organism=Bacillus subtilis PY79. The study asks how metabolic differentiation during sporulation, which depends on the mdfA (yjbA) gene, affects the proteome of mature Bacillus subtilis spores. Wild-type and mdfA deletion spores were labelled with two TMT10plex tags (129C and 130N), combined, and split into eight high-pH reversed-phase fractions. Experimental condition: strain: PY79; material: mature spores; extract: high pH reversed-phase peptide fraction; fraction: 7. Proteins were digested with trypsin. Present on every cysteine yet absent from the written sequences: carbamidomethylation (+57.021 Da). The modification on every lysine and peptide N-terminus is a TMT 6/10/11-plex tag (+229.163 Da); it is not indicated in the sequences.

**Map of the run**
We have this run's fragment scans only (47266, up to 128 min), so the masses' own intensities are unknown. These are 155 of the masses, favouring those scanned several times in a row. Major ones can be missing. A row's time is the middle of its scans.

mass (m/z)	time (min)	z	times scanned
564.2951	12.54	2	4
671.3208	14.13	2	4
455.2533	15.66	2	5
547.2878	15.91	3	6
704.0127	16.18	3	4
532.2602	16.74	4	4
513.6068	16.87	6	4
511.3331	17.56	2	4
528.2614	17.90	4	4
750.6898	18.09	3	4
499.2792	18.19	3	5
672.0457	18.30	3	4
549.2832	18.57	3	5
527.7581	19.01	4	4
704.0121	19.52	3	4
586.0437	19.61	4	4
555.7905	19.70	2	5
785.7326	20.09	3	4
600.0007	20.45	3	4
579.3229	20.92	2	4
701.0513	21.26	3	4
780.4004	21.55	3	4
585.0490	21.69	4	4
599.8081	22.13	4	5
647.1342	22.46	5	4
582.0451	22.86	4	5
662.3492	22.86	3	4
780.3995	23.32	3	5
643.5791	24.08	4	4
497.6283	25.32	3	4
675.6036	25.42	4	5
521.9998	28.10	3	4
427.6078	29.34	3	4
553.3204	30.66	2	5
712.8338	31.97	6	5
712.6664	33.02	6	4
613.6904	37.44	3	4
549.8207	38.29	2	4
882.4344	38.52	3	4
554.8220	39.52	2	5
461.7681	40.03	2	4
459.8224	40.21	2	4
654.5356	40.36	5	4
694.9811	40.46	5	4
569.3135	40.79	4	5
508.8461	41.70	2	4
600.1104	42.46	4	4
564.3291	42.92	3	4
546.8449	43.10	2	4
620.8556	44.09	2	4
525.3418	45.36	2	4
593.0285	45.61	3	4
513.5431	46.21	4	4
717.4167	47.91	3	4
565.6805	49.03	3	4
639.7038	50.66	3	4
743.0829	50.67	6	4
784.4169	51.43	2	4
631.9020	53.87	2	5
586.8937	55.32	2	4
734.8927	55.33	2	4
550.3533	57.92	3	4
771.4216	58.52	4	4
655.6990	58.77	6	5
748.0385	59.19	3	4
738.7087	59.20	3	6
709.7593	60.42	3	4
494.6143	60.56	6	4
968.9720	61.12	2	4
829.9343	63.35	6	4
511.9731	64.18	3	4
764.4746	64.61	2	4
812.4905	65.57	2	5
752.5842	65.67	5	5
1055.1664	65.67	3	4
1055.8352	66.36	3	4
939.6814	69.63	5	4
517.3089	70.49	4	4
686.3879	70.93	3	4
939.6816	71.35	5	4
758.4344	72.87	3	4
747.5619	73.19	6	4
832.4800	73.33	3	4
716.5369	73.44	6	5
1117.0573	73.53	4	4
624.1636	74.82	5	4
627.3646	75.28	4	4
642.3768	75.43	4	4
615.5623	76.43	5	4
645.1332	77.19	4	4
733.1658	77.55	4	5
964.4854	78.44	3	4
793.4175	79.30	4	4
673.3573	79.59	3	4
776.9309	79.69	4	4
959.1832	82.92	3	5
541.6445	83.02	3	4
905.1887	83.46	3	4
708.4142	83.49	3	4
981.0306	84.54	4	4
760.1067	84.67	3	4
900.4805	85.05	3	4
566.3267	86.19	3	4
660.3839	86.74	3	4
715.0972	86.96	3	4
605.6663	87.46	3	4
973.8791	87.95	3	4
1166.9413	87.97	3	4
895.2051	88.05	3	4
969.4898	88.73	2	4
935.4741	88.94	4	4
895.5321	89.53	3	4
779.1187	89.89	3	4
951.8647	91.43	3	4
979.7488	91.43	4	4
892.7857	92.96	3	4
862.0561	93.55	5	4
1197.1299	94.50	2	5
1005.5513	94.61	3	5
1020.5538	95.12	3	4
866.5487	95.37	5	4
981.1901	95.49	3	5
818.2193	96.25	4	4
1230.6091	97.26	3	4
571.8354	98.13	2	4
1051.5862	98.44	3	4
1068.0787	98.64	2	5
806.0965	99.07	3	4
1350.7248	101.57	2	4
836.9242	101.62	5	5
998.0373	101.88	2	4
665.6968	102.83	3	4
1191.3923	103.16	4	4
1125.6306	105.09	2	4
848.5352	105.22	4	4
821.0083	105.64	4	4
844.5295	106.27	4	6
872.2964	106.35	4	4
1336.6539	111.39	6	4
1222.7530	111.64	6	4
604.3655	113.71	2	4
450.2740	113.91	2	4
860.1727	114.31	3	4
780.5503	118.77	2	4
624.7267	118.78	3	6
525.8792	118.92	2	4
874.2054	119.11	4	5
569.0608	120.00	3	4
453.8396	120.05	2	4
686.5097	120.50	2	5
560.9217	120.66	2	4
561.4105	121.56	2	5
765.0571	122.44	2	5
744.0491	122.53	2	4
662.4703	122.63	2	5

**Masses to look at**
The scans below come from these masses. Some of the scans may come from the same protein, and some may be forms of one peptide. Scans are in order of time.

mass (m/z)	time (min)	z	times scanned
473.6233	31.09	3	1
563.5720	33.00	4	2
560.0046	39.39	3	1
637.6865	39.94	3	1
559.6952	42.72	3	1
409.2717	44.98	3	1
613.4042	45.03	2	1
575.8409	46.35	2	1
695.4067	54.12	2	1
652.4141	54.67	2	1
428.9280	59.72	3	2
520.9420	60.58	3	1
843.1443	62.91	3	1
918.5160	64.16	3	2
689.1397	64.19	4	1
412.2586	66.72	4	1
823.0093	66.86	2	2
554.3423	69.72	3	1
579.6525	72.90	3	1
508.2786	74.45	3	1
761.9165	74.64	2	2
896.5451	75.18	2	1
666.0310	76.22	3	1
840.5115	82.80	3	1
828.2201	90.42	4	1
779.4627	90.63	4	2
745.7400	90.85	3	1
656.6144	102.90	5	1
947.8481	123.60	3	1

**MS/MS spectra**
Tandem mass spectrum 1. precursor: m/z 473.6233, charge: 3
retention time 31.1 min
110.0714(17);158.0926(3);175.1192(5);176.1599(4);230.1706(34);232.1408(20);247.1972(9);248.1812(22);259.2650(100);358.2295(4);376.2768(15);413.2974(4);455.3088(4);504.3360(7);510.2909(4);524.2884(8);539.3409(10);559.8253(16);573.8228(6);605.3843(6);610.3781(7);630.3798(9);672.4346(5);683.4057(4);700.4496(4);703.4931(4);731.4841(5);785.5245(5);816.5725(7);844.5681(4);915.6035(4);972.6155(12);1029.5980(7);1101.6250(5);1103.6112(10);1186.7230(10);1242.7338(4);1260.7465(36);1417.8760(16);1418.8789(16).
Peak assignments: {"tag ion": 230.1706, "y2": 232.1408, "b8": 1186.7230, "a4": 816.5725, "b3": 731.4841, "y1": 175.1192, "a3": 703.4931, "b5": 915.6035, "b4": 844.5681, "y1-NH3": 158.0926}
Assignment: KGSLAGVDGR selected as M+1 [probable, 90%]

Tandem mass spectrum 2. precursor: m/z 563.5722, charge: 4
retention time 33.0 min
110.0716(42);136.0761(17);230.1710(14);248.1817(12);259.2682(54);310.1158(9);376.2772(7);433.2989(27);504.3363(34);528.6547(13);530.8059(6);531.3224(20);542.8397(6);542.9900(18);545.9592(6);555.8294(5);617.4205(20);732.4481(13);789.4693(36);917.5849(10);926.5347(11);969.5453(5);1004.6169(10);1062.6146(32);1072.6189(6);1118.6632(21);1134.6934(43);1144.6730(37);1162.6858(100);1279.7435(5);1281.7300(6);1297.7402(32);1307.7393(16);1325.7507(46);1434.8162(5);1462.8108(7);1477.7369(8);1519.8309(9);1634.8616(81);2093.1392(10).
Peak assignments: {"b8": 1162.6858, "b12": 1634.8616, "b9": 1325.7507, "a8": 1134.6934, "imm H": 110.0716, "b8-H2O": 1144.6730, "y6": 789.4693, "y3": 504.3363, "y2": 433.2989, "y4": 617.4205, "b7 2+": 531.3224, "imm Y": 136.0761, "b9-H2O": 1307.7393, "tag ion": 230.1710, "y5": 732.4481, "y7": 926.5347, "b5": 917.5849, "b6": 1004.6169, "b11": 1519.8309, "int(HGD)": 310.1158, "b10": 1462.8108, "y1": 376.2772, "a10": 1434.8162}
Assignment: KGTATSGTYHGDLAGK [secure, 99%]

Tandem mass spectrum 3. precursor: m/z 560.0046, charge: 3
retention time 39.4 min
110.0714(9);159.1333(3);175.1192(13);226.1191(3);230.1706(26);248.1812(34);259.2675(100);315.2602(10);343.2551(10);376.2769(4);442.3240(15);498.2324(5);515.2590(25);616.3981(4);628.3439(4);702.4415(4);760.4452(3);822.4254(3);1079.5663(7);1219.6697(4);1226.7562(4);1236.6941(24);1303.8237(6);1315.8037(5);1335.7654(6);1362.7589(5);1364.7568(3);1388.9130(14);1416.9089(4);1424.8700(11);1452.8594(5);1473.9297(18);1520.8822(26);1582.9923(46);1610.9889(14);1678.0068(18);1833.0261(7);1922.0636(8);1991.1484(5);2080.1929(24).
Peak assignments: {"tag ion": 230.1706, "y8": 1236.6941, "precursor": 1678.0068, "b2": 442.3240, "y1": 175.1192, "b1": 343.2551, "a1": 315.2602, "y9": 1335.7654, "b4": 702.4415, "y3-NH3": 616.3981, "y8-NH3": 1219.6697}
Assignment: IVPYNTQTKR [probable, 90%]

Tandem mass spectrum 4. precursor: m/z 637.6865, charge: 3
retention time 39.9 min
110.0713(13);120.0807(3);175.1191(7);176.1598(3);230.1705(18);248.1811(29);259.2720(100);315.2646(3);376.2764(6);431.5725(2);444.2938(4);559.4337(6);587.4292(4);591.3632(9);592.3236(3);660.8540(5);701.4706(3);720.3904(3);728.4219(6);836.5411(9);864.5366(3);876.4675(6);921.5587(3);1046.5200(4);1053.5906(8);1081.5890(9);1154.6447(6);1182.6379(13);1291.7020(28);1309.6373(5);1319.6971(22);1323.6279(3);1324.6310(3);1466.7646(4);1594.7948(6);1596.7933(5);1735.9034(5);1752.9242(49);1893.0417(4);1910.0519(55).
Peak assignments: {"precursor": 1910.0519, "a7": 1291.7020, "b7": 1319.6971, "tag ion": 230.1705, "b6": 1182.6379, "imm H": 110.0713, "a3": 836.5411, "y5": 591.3632, "b5": 1081.5890, "a5": 1053.5906, "y1": 175.1191, "a6": 1154.6447, "y6": 728.4219, "a1": 559.4337, "b8": 1466.7646, "b1": 587.4292, "y4": 444.2938, "y9": 1046.5200, "b3": 864.5366, "y11 13C": 1324.6310, "imm F": 120.0807, "b2": 701.4706, "b4": 921.5587, "y11": 1323.6279}
Assignment: KNYGCTHFIVGR selected as M+1 [secure, 99%]

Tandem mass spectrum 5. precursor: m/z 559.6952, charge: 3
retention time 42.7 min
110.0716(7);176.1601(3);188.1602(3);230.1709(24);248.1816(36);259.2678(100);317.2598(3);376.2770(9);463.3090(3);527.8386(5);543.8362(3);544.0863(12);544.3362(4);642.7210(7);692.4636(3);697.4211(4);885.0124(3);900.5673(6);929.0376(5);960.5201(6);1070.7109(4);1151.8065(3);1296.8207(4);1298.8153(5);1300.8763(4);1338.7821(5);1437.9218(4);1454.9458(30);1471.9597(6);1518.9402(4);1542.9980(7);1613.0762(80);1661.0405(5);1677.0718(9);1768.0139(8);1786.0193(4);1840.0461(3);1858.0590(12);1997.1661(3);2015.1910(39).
Peak assignments: {"tag ion": 230.1709, "precursor": 1677.0718, "y1": 376.2770, "y7": 1300.8763}
Assignment: M(ox)LQQVVKK [outside chance, 25%]

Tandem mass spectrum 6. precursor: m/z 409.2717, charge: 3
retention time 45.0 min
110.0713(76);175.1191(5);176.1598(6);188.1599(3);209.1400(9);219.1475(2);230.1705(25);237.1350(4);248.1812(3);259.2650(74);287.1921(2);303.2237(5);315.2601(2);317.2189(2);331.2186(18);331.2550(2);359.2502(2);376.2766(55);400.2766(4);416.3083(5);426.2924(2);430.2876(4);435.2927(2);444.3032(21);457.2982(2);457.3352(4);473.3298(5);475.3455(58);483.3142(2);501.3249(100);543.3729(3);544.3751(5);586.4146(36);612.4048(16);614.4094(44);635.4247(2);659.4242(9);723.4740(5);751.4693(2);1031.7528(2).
Peak assignments: {"b3": 501.3249, "imm H": 110.0713, "y2": 475.3455, "y1": 376.2766, "b4": 614.4094, "a4": 586.4146, "tag ion": 230.1705, "b2": 444.3032, "b1": 331.2186, "y3": 612.4048, "int(HV-CO)": 209.1400, "a2": 416.3083, "a5": 723.4740, "a1": 303.2237, "a3": 473.3298, "y2-H2O": 457.3352, "int(HV)": 237.1350, "y1-NH3": 359.2502, "b5": 751.4693, "b2-H2O": 426.2924, "b3-H2O": 483.3142}
Assignment: TLGLHVK [secure, 99%]

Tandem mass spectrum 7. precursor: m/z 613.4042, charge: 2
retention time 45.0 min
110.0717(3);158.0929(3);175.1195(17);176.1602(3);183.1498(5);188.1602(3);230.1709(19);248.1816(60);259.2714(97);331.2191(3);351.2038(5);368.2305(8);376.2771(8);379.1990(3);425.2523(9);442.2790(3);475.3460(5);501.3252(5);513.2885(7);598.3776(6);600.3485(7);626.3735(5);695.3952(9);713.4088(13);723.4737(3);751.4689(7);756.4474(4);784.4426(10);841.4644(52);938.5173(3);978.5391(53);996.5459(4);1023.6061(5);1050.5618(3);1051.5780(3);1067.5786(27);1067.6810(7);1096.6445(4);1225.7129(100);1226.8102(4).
Same neutral mass as scan 6, in a different charge state and at about the same time. The peaks in common include that scan's b1, b3, b5, y1 and y2.
Peak assignments: {"tag ion": 230.1709, "y1": 376.2771, "b5": 751.4689, "b3": 501.3252, "y2": 475.3460, "imm H": 110.0717, "b1": 331.2191, "a5": 723.4737}
Assignment: TLGLHVK [probable, 90%]

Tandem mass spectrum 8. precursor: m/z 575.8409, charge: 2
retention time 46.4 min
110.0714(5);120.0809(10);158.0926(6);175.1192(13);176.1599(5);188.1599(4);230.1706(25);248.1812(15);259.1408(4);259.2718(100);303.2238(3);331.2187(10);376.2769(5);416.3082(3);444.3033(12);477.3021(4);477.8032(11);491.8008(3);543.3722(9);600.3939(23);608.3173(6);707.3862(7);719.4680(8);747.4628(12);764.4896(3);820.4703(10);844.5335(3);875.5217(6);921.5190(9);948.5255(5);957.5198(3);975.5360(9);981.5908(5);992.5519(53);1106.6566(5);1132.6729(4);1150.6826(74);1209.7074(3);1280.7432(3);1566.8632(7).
Peak assignments: {"precursor": 1150.6826, "tag ion": 230.1706, "b4": 600.3939, "y1": 175.1192, "b5": 747.4628, "b2": 444.3033, "imm F": 120.0809, "b1": 331.2187, "y7": 820.4703, "b3": 543.3722, "a5": 719.4680, "y6": 707.3862, "y5": 608.3173, "b6": 875.5217, "y1-NH3": 158.0926, "y2-NH3": 259.1408, "a1": 303.2238, "a2": 416.3082}
Assignment: TIVGFQTR [secure, 99%]

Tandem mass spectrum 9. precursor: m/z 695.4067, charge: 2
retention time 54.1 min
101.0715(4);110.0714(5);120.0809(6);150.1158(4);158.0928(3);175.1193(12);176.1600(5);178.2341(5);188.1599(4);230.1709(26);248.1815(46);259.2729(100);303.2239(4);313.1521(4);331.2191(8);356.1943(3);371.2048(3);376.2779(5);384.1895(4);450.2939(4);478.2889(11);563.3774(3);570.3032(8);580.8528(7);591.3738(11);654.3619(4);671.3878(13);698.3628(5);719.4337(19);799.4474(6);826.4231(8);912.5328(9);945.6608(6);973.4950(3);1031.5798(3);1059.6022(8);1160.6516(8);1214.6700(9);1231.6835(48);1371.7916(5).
Peak assignments: {"tag ion": 230.1709, "b4": 719.4337, "y6": 671.3878, "y1": 175.1193, "b2": 478.2889, "b3": 591.3738, "y8": 912.5328, "b1": 331.2191, "y9": 1059.6022, "y7": 799.4474, "imm F": 120.0809, "y6-NH3": 654.3619, "imm Q": 101.0715, "a1": 303.2239, "int(PSQA)": 384.1895, "a2": 450.2939, "int(QPS)": 313.1521, "b7": 1031.5798, "y1-NH3": 158.0928, "a3": 563.3774}
Assignment: TFIQPSQALR [secure, 99%]

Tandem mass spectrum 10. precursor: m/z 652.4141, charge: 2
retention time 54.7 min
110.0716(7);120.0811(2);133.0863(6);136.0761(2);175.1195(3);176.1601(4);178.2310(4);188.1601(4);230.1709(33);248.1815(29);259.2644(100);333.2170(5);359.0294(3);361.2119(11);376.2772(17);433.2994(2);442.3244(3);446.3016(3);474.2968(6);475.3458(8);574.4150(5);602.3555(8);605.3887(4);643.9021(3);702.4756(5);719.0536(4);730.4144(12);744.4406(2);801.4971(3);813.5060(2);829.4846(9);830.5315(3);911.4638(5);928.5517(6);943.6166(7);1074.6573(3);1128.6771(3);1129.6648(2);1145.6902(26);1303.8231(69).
Peak assignments: {"precursor": 1303.8231, "tag ion": 230.1709, "y1": 376.2772, "b4": 730.4144, "b1": 361.2119, "b5": 829.4846, "b3": 602.3555, "y2": 475.3458, "y6": 943.6166, "b2": 474.2968, "b6": 928.5517, "y3": 574.4150, "y4": 702.4756, "a1": 333.2170, "y5": 830.5315, "precursor-NH3 2+": 643.9021, "a2": 446.3016, "y5-NH3": 813.5060}
Assignment: MLQQVVK [secure, 99%]

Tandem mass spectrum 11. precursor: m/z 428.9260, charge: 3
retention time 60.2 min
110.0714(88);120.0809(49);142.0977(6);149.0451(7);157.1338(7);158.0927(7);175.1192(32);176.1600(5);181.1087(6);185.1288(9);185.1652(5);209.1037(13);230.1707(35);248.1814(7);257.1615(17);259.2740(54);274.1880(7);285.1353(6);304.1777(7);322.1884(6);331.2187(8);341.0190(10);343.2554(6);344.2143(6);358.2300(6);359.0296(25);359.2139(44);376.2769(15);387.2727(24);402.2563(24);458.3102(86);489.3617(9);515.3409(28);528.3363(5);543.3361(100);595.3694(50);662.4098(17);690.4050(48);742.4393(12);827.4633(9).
Peak assignments: {"b3": 543.3361, "imm H": 110.0714, "y4": 458.3102, "y5": 595.3694, "imm F": 120.0809, "b4": 690.4050, "b1": 359.2139, "tag ion": 230.1707, "y1": 175.1192, "a3": 515.3409, "y3": 387.2727, "a2": 402.2563, "a4": 662.4098, "y2-NH3": 257.1615, "int(HA)": 209.1037, "y6": 742.4393, "int(AI)": 185.1288, "b5": 827.4633, "a1": 331.2187, "y1-NH3": 158.0927, "int(AI-CO)": 157.1338, "y2": 274.1880, "int(HAL)": 322.1884, "int(FH)": 285.1353, "int(HA-CO)": 181.1087}
Assignment: EAIFHALVR [secure, 99%]

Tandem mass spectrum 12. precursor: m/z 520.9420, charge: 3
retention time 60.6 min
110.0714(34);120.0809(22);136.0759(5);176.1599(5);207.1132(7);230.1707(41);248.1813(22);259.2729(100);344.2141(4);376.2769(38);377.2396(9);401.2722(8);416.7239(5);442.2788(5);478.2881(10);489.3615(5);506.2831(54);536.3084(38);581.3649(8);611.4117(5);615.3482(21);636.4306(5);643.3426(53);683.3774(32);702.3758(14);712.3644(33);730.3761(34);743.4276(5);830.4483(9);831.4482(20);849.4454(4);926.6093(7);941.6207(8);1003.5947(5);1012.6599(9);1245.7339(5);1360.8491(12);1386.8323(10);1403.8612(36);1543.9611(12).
Peak assignments: {"b2": 506.2831, "b3": 643.3426, "tag ion": 230.1707, "y2": 536.3084, "y1": 376.2769, "b4": 730.3761, "imm H": 110.0714, "b4-H2O": 712.3644, "y3": 683.3774, "imm F": 120.0809, "a3": 615.3482, "y4 13C": 831.4482, "a4": 702.3758, "a2": 478.2881, "b1": 377.2396, "y4": 830.4483}
Assignment: FEHSFFCK selected as M+1 [secure, 99%]

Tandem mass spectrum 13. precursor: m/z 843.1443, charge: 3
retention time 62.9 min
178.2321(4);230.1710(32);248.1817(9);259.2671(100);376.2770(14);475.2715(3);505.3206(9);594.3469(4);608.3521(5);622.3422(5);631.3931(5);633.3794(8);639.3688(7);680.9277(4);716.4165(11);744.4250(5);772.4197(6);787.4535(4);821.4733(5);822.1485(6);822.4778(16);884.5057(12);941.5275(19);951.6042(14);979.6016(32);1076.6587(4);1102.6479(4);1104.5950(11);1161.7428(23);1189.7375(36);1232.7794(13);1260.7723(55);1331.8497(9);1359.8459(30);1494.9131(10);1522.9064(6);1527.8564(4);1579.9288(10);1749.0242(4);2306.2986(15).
Peak assignments: {"b8": 1260.7723, "b7": 1189.7375, "b5": 979.6016, "tag ion": 230.1710, "b9": 1359.8459, "a7": 1161.7428, "y7-CH4SO": 941.5275, "a5": 951.6042, "y1": 376.2770, "a8": 1232.7794, "y6-CH4SO": 884.5057, "y4-CH4SO": 716.4165, "y8-CH4SO": 1104.5950, "a10": 1494.9131, "b11": 1579.9288, "a9": 1331.8497, "y2": 505.3206, "y3": 633.3794, "b10": 1522.9064, "b4": 622.3422, "a4": 594.3469, "b6": 1076.6587, "y5-CH4SO": 787.4535, "b3": 475.2715}
Assignment: GSTFKPLAVYGPAM(ox)QEK [secure, 98%]

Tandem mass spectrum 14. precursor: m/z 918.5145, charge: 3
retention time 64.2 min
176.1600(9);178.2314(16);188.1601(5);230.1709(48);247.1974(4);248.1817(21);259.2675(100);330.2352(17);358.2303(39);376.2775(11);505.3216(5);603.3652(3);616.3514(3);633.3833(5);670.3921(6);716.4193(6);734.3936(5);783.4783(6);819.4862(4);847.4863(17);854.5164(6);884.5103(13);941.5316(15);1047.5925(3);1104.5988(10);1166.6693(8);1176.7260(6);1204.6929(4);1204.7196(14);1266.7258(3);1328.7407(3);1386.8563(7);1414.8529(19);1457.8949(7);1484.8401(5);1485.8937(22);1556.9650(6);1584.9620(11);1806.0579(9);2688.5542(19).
Peak assignments: {"tag ion": 230.1709, "b1": 358.2303, "b10": 1485.8937, "b9": 1414.8529, "a1": 330.2352, "y7-CH4SO": 941.5316, "b7": 1204.7196, "y6-CH4SO": 884.5103, "y1": 376.2775, "b11": 1584.9620, "y8-CH4SO": 1104.5988, "a9": 1386.8563, "a10": 1457.8949, "y4-CH4SO": 716.4193, "a7": 1176.7260, "a11": 1556.9650, "y12-CH4SO": 1484.8401, "y3": 633.3833, "y2": 505.3216, "y3-NH3": 616.3514}
Assignment: QPGSTFKPLAVYGPAM(ox)QEK selected as M+1 [probable, 85%]

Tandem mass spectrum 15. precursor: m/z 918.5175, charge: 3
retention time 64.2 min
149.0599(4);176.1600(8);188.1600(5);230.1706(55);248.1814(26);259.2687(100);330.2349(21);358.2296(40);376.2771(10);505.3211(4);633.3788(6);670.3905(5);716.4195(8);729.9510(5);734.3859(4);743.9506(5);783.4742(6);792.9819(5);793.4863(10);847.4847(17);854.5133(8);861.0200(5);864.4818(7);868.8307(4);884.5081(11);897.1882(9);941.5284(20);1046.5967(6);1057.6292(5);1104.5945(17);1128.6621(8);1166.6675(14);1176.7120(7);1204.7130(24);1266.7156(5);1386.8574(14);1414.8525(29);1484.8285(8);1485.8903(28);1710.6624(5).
Peak assignments: {"tag ion": 230.1706, "b1": 358.2296, "b9": 1414.8525, "b10": 1485.8903, "b7": 1204.7130, "a1": 330.2349, "y7-CH4SO": 941.5284, "int(PGSTFK)": 847.4847, "y8-CH4SO": 1104.5945, "a9": 1386.8574, "y6-CH4SO": 884.5081, "y1": 376.2771, "b11 2+ 13C": 793.4863, "y4-CH4SO": 716.4195, "y12-CH4SO": 1484.8285, "a7": 1176.7120, "y3": 633.3788, "b11 2+": 792.9819, "y2": 505.3211}
Assignment: QPGSTFKPLAVYGPAM(ox)QEK selected as M+1 [probable, 90%]

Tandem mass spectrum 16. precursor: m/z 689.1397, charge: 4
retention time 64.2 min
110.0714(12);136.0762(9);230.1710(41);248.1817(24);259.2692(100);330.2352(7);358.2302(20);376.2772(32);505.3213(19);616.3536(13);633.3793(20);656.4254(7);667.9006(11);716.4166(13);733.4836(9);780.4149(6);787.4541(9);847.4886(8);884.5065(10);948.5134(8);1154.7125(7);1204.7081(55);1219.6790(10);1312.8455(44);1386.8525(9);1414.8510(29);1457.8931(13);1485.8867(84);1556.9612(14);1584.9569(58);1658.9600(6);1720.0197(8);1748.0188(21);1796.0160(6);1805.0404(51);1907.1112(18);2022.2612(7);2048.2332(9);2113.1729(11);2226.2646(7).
Peak assignments: {"b10": 1485.8867, "b11": 1584.9569, "b7": 1204.7081, "b13": 1805.0404, "tag ion": 230.1710, "y1": 376.2772, "b9": 1414.8510, "b12": 1748.0188, "y3": 633.3793, "b1": 358.2302, "y2": 505.3213, "a11": 1556.9612, "y4-CH4SO": 716.4166, "y3-NH3": 616.3536, "a10": 1457.8931, "y6-CH4SO": 884.5065, "y5-CH4SO": 787.4541, "a9": 1386.8525, "imm Y": 136.0762, "y6": 948.5134, "int(PGSTFK)": 847.4886, "a12": 1720.0197, "a1": 330.2352, "y4": 780.4149}
Assignment: QPGSTFKPLAVYGPAM(ox)QEK selected as M+1 [secure, 99%]

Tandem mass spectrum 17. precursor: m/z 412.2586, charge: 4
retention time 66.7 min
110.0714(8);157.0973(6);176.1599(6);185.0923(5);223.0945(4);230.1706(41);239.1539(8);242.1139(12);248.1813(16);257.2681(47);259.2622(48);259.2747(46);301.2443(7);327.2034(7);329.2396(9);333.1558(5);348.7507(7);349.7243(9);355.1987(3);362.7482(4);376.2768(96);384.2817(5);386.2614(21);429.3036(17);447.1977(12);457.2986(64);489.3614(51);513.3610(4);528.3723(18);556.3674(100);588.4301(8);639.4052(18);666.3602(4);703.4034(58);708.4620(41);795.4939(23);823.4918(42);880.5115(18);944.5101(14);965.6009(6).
Peak assignments: {"b4": 556.3674, "y1": 376.2768, "b3": 457.2986, "b5": 703.4034, "y2": 489.3614, "b7-CH4SO": 823.4918, "tag ion": 230.1706, "b2": 386.2614, "b5-CH4SO": 639.4052, "a4": 528.3723, "b8-CH4SO": 880.5115, "a3": 429.3036, "b8": 944.5101, "int(PSG)": 242.1139, "b1": 329.2396, "y3": 588.4301, "a1": 301.2443, "int(PS-CO)": 157.0973, "int(PS)": 185.0923, "int(PSGL)": 355.1987}
Assignment: VGAVM(ox)PSGLVIK selected as M+1 [secure, 99%]

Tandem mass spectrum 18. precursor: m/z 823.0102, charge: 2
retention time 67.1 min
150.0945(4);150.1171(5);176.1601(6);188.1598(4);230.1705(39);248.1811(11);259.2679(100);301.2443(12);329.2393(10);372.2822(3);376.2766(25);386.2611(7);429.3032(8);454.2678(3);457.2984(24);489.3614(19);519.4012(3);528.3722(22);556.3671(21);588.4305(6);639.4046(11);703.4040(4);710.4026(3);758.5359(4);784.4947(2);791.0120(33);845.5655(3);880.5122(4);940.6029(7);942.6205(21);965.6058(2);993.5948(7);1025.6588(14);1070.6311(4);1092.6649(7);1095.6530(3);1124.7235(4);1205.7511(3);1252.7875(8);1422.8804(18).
Peak assignments: {"tag ion": 230.1705, "precursor-CH4SO 2+": 791.0120, "y1": 376.2766, "b3": 457.2984, "a4": 528.3722, "b4": 556.3671, "y7": 942.6205, "y2": 489.3614, "y8-CH4SO": 1025.6588, "a1": 301.2443, "b5-CH4SO": 639.4046, "b1": 329.2393, "a3": 429.3032, "y11-CH4SO": 1252.7875, "b2": 386.2611, "b9-CH4SO": 993.5948, "b10-CH4SO": 1092.6649, "y3": 588.4305, "y5": 758.5359, "b8-CH4SO": 880.5122, "b5": 703.4040, "y9-CH4SO": 1124.7235, "y6": 845.5655, "b11-CH4SO": 1205.7511, "int(PSGLV)": 454.2678}
Assignment: VGAVM(ox)PSGLVIK [secure, 99%]

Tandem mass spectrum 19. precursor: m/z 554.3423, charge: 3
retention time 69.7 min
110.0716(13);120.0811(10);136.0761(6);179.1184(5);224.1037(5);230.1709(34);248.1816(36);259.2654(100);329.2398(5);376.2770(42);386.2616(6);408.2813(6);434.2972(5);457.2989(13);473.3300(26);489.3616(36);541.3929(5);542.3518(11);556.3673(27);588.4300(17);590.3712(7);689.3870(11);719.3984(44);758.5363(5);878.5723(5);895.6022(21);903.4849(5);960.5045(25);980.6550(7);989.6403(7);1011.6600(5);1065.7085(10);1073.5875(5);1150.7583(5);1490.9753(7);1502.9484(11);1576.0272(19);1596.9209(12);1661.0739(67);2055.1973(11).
Against scan 18, the neutral mass is about 16.00 Da heavier. The peaks in common include that scan's b1, b2, b3, b4, y1, y2, y3 and y5. Shifted by that mass: that scan's b5 to 719.3984.
Peak assignments: {"b5": 719.3984, "y1": 376.2770, "y2": 489.3616, "tag ion": 230.1709, "b4": 556.3673, "b8": 960.5045, "y3": 588.4300, "b3": 457.2989, "b2": 386.2616, "b7": 903.4849, "b9": 1073.5875, "b1": 329.2398, "y5": 758.5363}
Assignment: VGAVM(diox)PSGLVIK [probable, 90%]

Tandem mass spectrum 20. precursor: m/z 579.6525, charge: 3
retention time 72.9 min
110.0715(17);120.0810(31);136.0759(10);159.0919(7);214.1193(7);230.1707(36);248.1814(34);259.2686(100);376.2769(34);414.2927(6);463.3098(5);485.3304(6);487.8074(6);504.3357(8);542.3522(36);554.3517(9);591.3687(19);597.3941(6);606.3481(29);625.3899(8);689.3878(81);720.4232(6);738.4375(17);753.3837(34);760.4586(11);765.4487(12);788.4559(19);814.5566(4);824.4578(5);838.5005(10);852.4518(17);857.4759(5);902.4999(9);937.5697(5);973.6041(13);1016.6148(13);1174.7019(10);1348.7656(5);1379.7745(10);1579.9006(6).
Peak assignments: {"b5-CH4SO": 689.3878, "tag ion": 230.1707, "y1": 376.2769, "b5": 753.3837, "imm F": 120.0810, "b4": 606.3481, "y3": 591.3687, "b6-CH4SO": 788.4559, "y4": 738.4375, "b6": 852.4518, "imm Y": 136.0759, "y2": 504.3357, "int(GVG)": 214.1193, "y4-H2O": 720.4232, "a6": 824.4578}
Assignment: YGVGM(ox)VFFSQK [secure, 99%]

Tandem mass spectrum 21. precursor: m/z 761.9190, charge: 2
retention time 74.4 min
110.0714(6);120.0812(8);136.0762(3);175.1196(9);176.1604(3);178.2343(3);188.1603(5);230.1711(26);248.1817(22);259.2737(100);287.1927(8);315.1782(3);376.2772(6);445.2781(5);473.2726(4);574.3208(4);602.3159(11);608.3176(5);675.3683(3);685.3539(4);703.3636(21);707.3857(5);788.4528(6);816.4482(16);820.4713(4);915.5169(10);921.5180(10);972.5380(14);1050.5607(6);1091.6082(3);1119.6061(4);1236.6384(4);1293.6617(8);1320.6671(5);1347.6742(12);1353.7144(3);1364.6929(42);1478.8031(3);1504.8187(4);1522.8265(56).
Against scan 8, the neutral mass is about 372.16 Da heavier. The peaks in common include scan 8's y1, y5, y6 and y7. Moved by the same mass: scan 8's b1 to 703.3636 (b4 here), b2 to 816.4482 (b5 here), b3 to 915.5169 (b6 here), b4 to 972.5380 (b7 here), b5 to 1119.6061 (b8 here).
Peak assignments: {"precursor": 1522.8265, "tag ion": 230.1711, "b4": 703.3636, "b5": 816.4482, "b7": 972.5380, "b3": 602.3159, "y8": 921.5180, "b6": 915.5169, "y1": 175.1196, "imm F": 120.0812, "b1": 287.1927, "y9": 1050.5607, "a5": 788.4528, "y6": 707.3857, "a2": 445.2781, "y5": 608.3176, "y10": 1236.6384, "y7": 820.4713, "b4-H2O": 685.3539, "b2": 473.2726, "a3": 574.3208, "b8": 1119.6061, "a8": 1091.6082, "a4": 675.3683}
Assignment: GWETIVGFQTR [probable, 90%]

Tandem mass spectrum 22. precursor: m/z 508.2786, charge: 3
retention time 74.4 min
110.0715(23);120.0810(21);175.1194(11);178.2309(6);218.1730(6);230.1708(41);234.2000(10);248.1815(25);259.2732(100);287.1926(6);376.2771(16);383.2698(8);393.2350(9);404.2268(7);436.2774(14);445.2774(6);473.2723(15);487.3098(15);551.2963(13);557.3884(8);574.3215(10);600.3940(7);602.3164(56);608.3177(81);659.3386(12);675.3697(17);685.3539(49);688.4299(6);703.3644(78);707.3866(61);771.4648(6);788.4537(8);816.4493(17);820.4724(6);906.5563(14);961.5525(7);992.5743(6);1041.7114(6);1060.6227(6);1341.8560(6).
The same neutral mass as scan 21, in a different charge state and at about the same time. Shared peaks include scan 21's b2, b3, b4, b5, y1, y5, y6 and y7.
Peak assignments: {"y5": 608.3177, "b4": 703.3644, "y6": 707.3866, "b3": 602.3164, "b4-H2O": 685.3539, "tag ion": 230.1708, "imm F": 120.0810, "a4": 675.3697, "b5": 816.4493, "b2": 473.2723, "y4": 551.2963, "y1": 175.1194, "a3": 574.3215, "a5": 788.4537, "y3": 404.2268, "a2": 445.2774, "y7": 820.4724, "b1": 287.1926}
Assignment: GWETIVGFQTR [secure, 99%]

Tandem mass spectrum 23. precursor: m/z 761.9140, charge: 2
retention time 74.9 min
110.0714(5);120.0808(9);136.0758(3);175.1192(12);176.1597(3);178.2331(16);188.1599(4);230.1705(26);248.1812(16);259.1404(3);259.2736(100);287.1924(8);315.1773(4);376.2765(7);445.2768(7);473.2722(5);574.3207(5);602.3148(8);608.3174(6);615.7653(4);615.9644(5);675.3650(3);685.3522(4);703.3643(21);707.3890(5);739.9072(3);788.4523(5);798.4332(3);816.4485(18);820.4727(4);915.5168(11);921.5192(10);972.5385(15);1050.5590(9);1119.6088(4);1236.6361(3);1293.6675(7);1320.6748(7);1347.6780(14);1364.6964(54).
The same neutral mass as scan 22, at another charge and at about the same time. Shared peaks include that scan's b2, b3, b4, b5, y1, y5, y6 and y7.
Peak assignments: {"tag ion": 230.1705, "b4": 703.3643, "b5": 816.4485, "b7": 972.5385, "y1": 175.1192, "b6": 915.5168, "y8": 921.5192, "y9": 1050.5590, "imm F": 120.0808, "b3": 602.3148, "b1": 287.1924, "a2": 445.2768, "y5": 608.3174, "a3": 574.3207, "y6": 707.3890, "a5": 788.4523, "b2": 473.2722, "y7": 820.4727, "b4-H2O": 685.3522, "b8": 1119.6088, "b5-H2O": 798.4332, "y10": 1236.6361, "y2-NH3": 259.1404, "a4": 675.3650}
Assignment: GWETIVGFQTR [secure, 99%]

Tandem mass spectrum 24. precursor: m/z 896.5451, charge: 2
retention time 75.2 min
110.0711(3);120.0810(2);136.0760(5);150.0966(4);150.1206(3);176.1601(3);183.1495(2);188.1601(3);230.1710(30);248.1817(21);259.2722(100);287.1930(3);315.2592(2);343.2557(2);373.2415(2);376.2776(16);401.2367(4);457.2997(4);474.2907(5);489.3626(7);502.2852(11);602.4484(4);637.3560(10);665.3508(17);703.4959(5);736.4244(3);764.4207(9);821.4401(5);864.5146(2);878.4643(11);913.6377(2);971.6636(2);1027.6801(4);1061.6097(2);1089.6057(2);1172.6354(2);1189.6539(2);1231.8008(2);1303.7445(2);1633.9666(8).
Peak assignments: {"tag ion": 230.1710, "b4": 665.3508, "y1": 376.2776, "b3": 502.2852, "b7": 878.4643, "a4": 637.3560, "b5": 764.4207, "y2": 489.3626, "y4": 703.4959, "b6": 821.4401, "a3": 474.2907, "imm Y": 136.0760, "y3": 602.4484, "b2": 401.2367, "y8": 1027.6801, "a5": 736.4244, "b1": 287.1930, "b10": 1189.6539, "y6": 913.6377, "a2": 373.2415}
Assignment: GNTYVGGPITLIK selected as M+1 [secure, 99%]

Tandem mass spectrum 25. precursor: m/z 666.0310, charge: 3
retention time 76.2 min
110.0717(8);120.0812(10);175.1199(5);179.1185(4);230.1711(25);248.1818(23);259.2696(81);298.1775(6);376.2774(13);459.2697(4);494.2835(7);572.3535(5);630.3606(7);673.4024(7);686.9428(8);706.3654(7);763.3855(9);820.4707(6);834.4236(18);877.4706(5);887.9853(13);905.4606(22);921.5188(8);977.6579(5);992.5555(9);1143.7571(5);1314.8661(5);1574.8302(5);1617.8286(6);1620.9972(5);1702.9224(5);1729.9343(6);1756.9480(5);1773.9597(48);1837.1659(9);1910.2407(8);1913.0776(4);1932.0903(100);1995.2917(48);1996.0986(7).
Peak assignments: {"tag ion": 230.1711, "b7": 905.4606, "b6": 834.4236, "imm F": 120.0812, "y9": 992.5555, "b5": 763.3855, "y8": 921.5188, "b2": 494.2835, "y6": 673.4024, "b4": 706.3654, "y7": 820.4707, "y1": 175.1199, "a7": 877.4706, "y5": 572.3535, "y4": 459.2697}
Assignment: YTPN(deam)GAAVATFTLAVNR [secure, 98%]

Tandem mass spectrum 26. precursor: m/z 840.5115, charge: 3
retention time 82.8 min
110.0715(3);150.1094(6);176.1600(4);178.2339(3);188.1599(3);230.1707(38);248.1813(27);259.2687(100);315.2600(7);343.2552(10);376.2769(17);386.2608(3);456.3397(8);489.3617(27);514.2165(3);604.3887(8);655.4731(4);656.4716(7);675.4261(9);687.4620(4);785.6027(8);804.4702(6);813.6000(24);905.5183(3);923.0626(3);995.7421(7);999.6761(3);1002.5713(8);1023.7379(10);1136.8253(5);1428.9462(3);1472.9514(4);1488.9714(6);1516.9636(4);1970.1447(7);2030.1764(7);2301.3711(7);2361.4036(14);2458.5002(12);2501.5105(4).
Peak assignments: none made
Assignment: unidentified

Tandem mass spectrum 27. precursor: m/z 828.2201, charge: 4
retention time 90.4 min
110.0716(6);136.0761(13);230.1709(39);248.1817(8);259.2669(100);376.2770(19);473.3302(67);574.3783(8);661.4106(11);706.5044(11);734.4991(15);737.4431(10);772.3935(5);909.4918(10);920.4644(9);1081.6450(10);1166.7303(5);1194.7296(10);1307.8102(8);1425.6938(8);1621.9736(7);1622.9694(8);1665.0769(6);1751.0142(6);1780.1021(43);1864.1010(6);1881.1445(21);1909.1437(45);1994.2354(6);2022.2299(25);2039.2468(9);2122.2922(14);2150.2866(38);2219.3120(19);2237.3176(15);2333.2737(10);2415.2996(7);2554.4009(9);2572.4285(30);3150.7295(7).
Peak assignments: {"y2": 473.3302, "b10": 1909.1437, "b9": 1780.1021, "tag ion": 230.1709, "b12": 2150.2866, "b16": 2572.4285, "b11": 2022.2299, "a10": 1881.1445, "b13-H2O": 2219.3120, "y1": 376.2770, "b2": 734.4991, "b13": 2237.3176, "a12": 2122.2922, "imm Y": 136.0761, "a2": 706.5044, "y4": 737.4431, "b5": 1081.6450, "b6": 1194.7296, "y6": 909.4918, "b16-H2O": 2554.4009, "y3": 574.3783, "b7": 1307.8102, "b8": 1665.0769, "a11": 1994.2354, "a6": 1166.7303}
Assignment: FKPYSLLKDELQSYGDYTPK selected as M+1 [secure, 99%]

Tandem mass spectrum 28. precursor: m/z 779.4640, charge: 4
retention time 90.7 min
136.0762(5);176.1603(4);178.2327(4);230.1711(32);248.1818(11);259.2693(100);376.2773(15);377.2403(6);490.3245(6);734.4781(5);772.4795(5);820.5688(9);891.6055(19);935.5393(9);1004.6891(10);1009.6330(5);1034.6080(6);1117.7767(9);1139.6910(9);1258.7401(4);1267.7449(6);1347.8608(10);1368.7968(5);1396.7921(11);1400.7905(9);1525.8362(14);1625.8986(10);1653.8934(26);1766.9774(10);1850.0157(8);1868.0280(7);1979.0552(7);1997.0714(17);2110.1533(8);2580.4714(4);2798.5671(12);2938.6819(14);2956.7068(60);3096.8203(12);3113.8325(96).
Peak assignments: none made
Assignment: no confident match

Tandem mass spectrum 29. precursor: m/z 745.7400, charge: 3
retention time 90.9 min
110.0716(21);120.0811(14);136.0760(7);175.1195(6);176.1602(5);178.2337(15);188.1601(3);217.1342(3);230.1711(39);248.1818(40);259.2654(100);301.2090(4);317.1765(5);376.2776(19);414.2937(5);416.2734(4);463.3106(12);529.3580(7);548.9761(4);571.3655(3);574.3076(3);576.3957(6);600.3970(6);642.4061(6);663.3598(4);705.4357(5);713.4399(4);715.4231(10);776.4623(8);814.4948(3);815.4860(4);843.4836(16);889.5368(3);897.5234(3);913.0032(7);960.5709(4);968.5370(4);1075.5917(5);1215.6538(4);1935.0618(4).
Peak assignments: {"tag ion": 230.1711, "b6": 843.4836, "imm F": 120.0811, "b5": 715.4231, "b3": 529.3580, "y1": 175.1195, "b4": 600.3970, "y9": 1075.5917, "y8": 960.5709, "y5": 663.3598, "b2": 416.2734, "y11-CH4SO": 1215.6538, "a6": 815.4860, "y7": 889.5368}
Assignment: SVIADQIGM(ox)DAIINQFVR [secure, 99%]

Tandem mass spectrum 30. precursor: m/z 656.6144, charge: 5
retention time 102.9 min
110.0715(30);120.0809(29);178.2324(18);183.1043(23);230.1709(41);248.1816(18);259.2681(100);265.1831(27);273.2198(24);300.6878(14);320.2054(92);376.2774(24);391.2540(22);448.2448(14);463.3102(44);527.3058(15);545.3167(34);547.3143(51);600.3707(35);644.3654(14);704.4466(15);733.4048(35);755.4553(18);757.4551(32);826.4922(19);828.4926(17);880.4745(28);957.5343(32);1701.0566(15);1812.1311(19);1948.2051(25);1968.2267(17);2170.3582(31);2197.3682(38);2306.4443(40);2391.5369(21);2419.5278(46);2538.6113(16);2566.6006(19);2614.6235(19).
Peak assignments: {"b16": 2419.5278, "y2": 463.3102, "tag ion": 230.1709, "b15": 2306.4443, "y3": 600.3707, "b3": 545.3167, "imm H": 110.0715, "imm F": 120.0809, "y1": 376.2774, "a16": 2391.5369, "b6": 826.4922, "b17": 2566.6006, "b5": 755.4553, "a17": 2538.6113, "b3-H2O": 527.3058, "y3 2+": 300.6878}
Assignment: EVSPLAVIDKIEKPVLFIHSK [probable, 90%]

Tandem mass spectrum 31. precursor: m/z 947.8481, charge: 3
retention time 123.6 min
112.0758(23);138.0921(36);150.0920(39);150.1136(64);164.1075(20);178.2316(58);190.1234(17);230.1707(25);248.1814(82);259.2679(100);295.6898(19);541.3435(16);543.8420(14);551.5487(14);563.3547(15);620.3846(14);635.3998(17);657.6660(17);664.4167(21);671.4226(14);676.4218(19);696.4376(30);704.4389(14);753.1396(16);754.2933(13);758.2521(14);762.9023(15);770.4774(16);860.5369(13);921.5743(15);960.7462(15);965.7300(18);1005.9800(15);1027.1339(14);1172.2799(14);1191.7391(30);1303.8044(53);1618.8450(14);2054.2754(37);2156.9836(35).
Peak assignments: none made
Assignment: unknown

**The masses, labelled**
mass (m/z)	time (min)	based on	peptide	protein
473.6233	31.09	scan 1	KGSLAGVDGR selected as M+1	ssbA
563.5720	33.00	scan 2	KGTATSGTYHGDLAGK	pbpF
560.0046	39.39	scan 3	IVPYNTQTKR	pbpF
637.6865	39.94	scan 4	KNYGCTHFIVGR selected as M+1	sat (or a close relative)
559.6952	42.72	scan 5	M(ox)LQQVVKK (only a guess)	pbpF, if the peptide is right
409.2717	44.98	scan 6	TLGLHVK	pbpF
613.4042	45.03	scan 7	TLGLHVK	pbpF
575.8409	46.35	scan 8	TIVGFQTR	sat (or a close relative)
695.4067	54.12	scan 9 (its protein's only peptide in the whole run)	TFIQPSQALR	purF (rests on one peptide)
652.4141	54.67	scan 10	MLQQVVK	pbpF
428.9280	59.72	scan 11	EAIFHALVR	sat (or a close relative)
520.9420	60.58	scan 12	FEHSFFCK selected as M+1	sat
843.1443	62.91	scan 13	GSTFKPLAVYGPAM(ox)QEK	pbpF
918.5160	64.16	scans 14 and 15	QPGSTFKPLAVYGPAM(ox)QEK selected as M+1	pbpF
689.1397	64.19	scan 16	QPGSTFKPLAVYGPAM(ox)QEK selected as M+1	pbpF
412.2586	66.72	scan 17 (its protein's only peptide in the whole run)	VGAVM(ox)PSGLVIK selected as M+1	ytpR (rests on one peptide)
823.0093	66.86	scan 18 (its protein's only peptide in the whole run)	VGAVM(ox)PSGLVIK	ytpR (rests on one peptide)
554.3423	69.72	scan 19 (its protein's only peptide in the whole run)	VGAVM(diox)PSGLVIK	ytpR (rests on one peptide)
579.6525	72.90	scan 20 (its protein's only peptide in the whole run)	YGVGM(ox)VFFSQK	gltA (rests on one peptide)
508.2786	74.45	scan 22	GWETIVGFQTR	sat
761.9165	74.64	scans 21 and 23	GWETIVGFQTR	sat
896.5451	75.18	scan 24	GNTYVGGPITLIK selected as M+1	sat
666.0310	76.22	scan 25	YTPN(deam)GAAVATFTLAVNR	ssbA
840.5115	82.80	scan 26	unknown	-
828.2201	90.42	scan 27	FKPYSLLKDELQSYGDYTPK selected as M+1	pbpF
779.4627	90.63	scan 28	unknown	-
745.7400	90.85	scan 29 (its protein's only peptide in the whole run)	SVIADQIGM(ox)DAIINQFVR	gerAC (rests on one peptide)
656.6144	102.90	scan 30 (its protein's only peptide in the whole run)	EVSPLAVIDKIEKPVLFIHSK	yqkD (rests on one peptide)
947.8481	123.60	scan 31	unknown	-

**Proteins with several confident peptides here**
- Scans 1 and 25: 2 peptides of Single-stranded DNA-binding protein A (ssbA, P37455). These scans cover residues 19-35 and 67-76 of its 172 residues.
- Scans 2, 3, 6, 7, 10, 13, 14, 15, 16 and 27: 7 peptides of Penicillin-binding protein 1F (pbpF, P38050). These scans cover residues 248-254, 356-374, 376-395, 515-537 and 690-699 of its 714 residues. Scan 5 may belong here too.
- Scans 4, 8, 11, 12, 21, 22, 23 and 24: 6 peptides of Sulfate adenylyltransferase (sat, O34764). These scans cover residues 141-153, 177-187, 260-280 and 313-320 of its 382 residues. 3 of the peptides could also come from a close relative.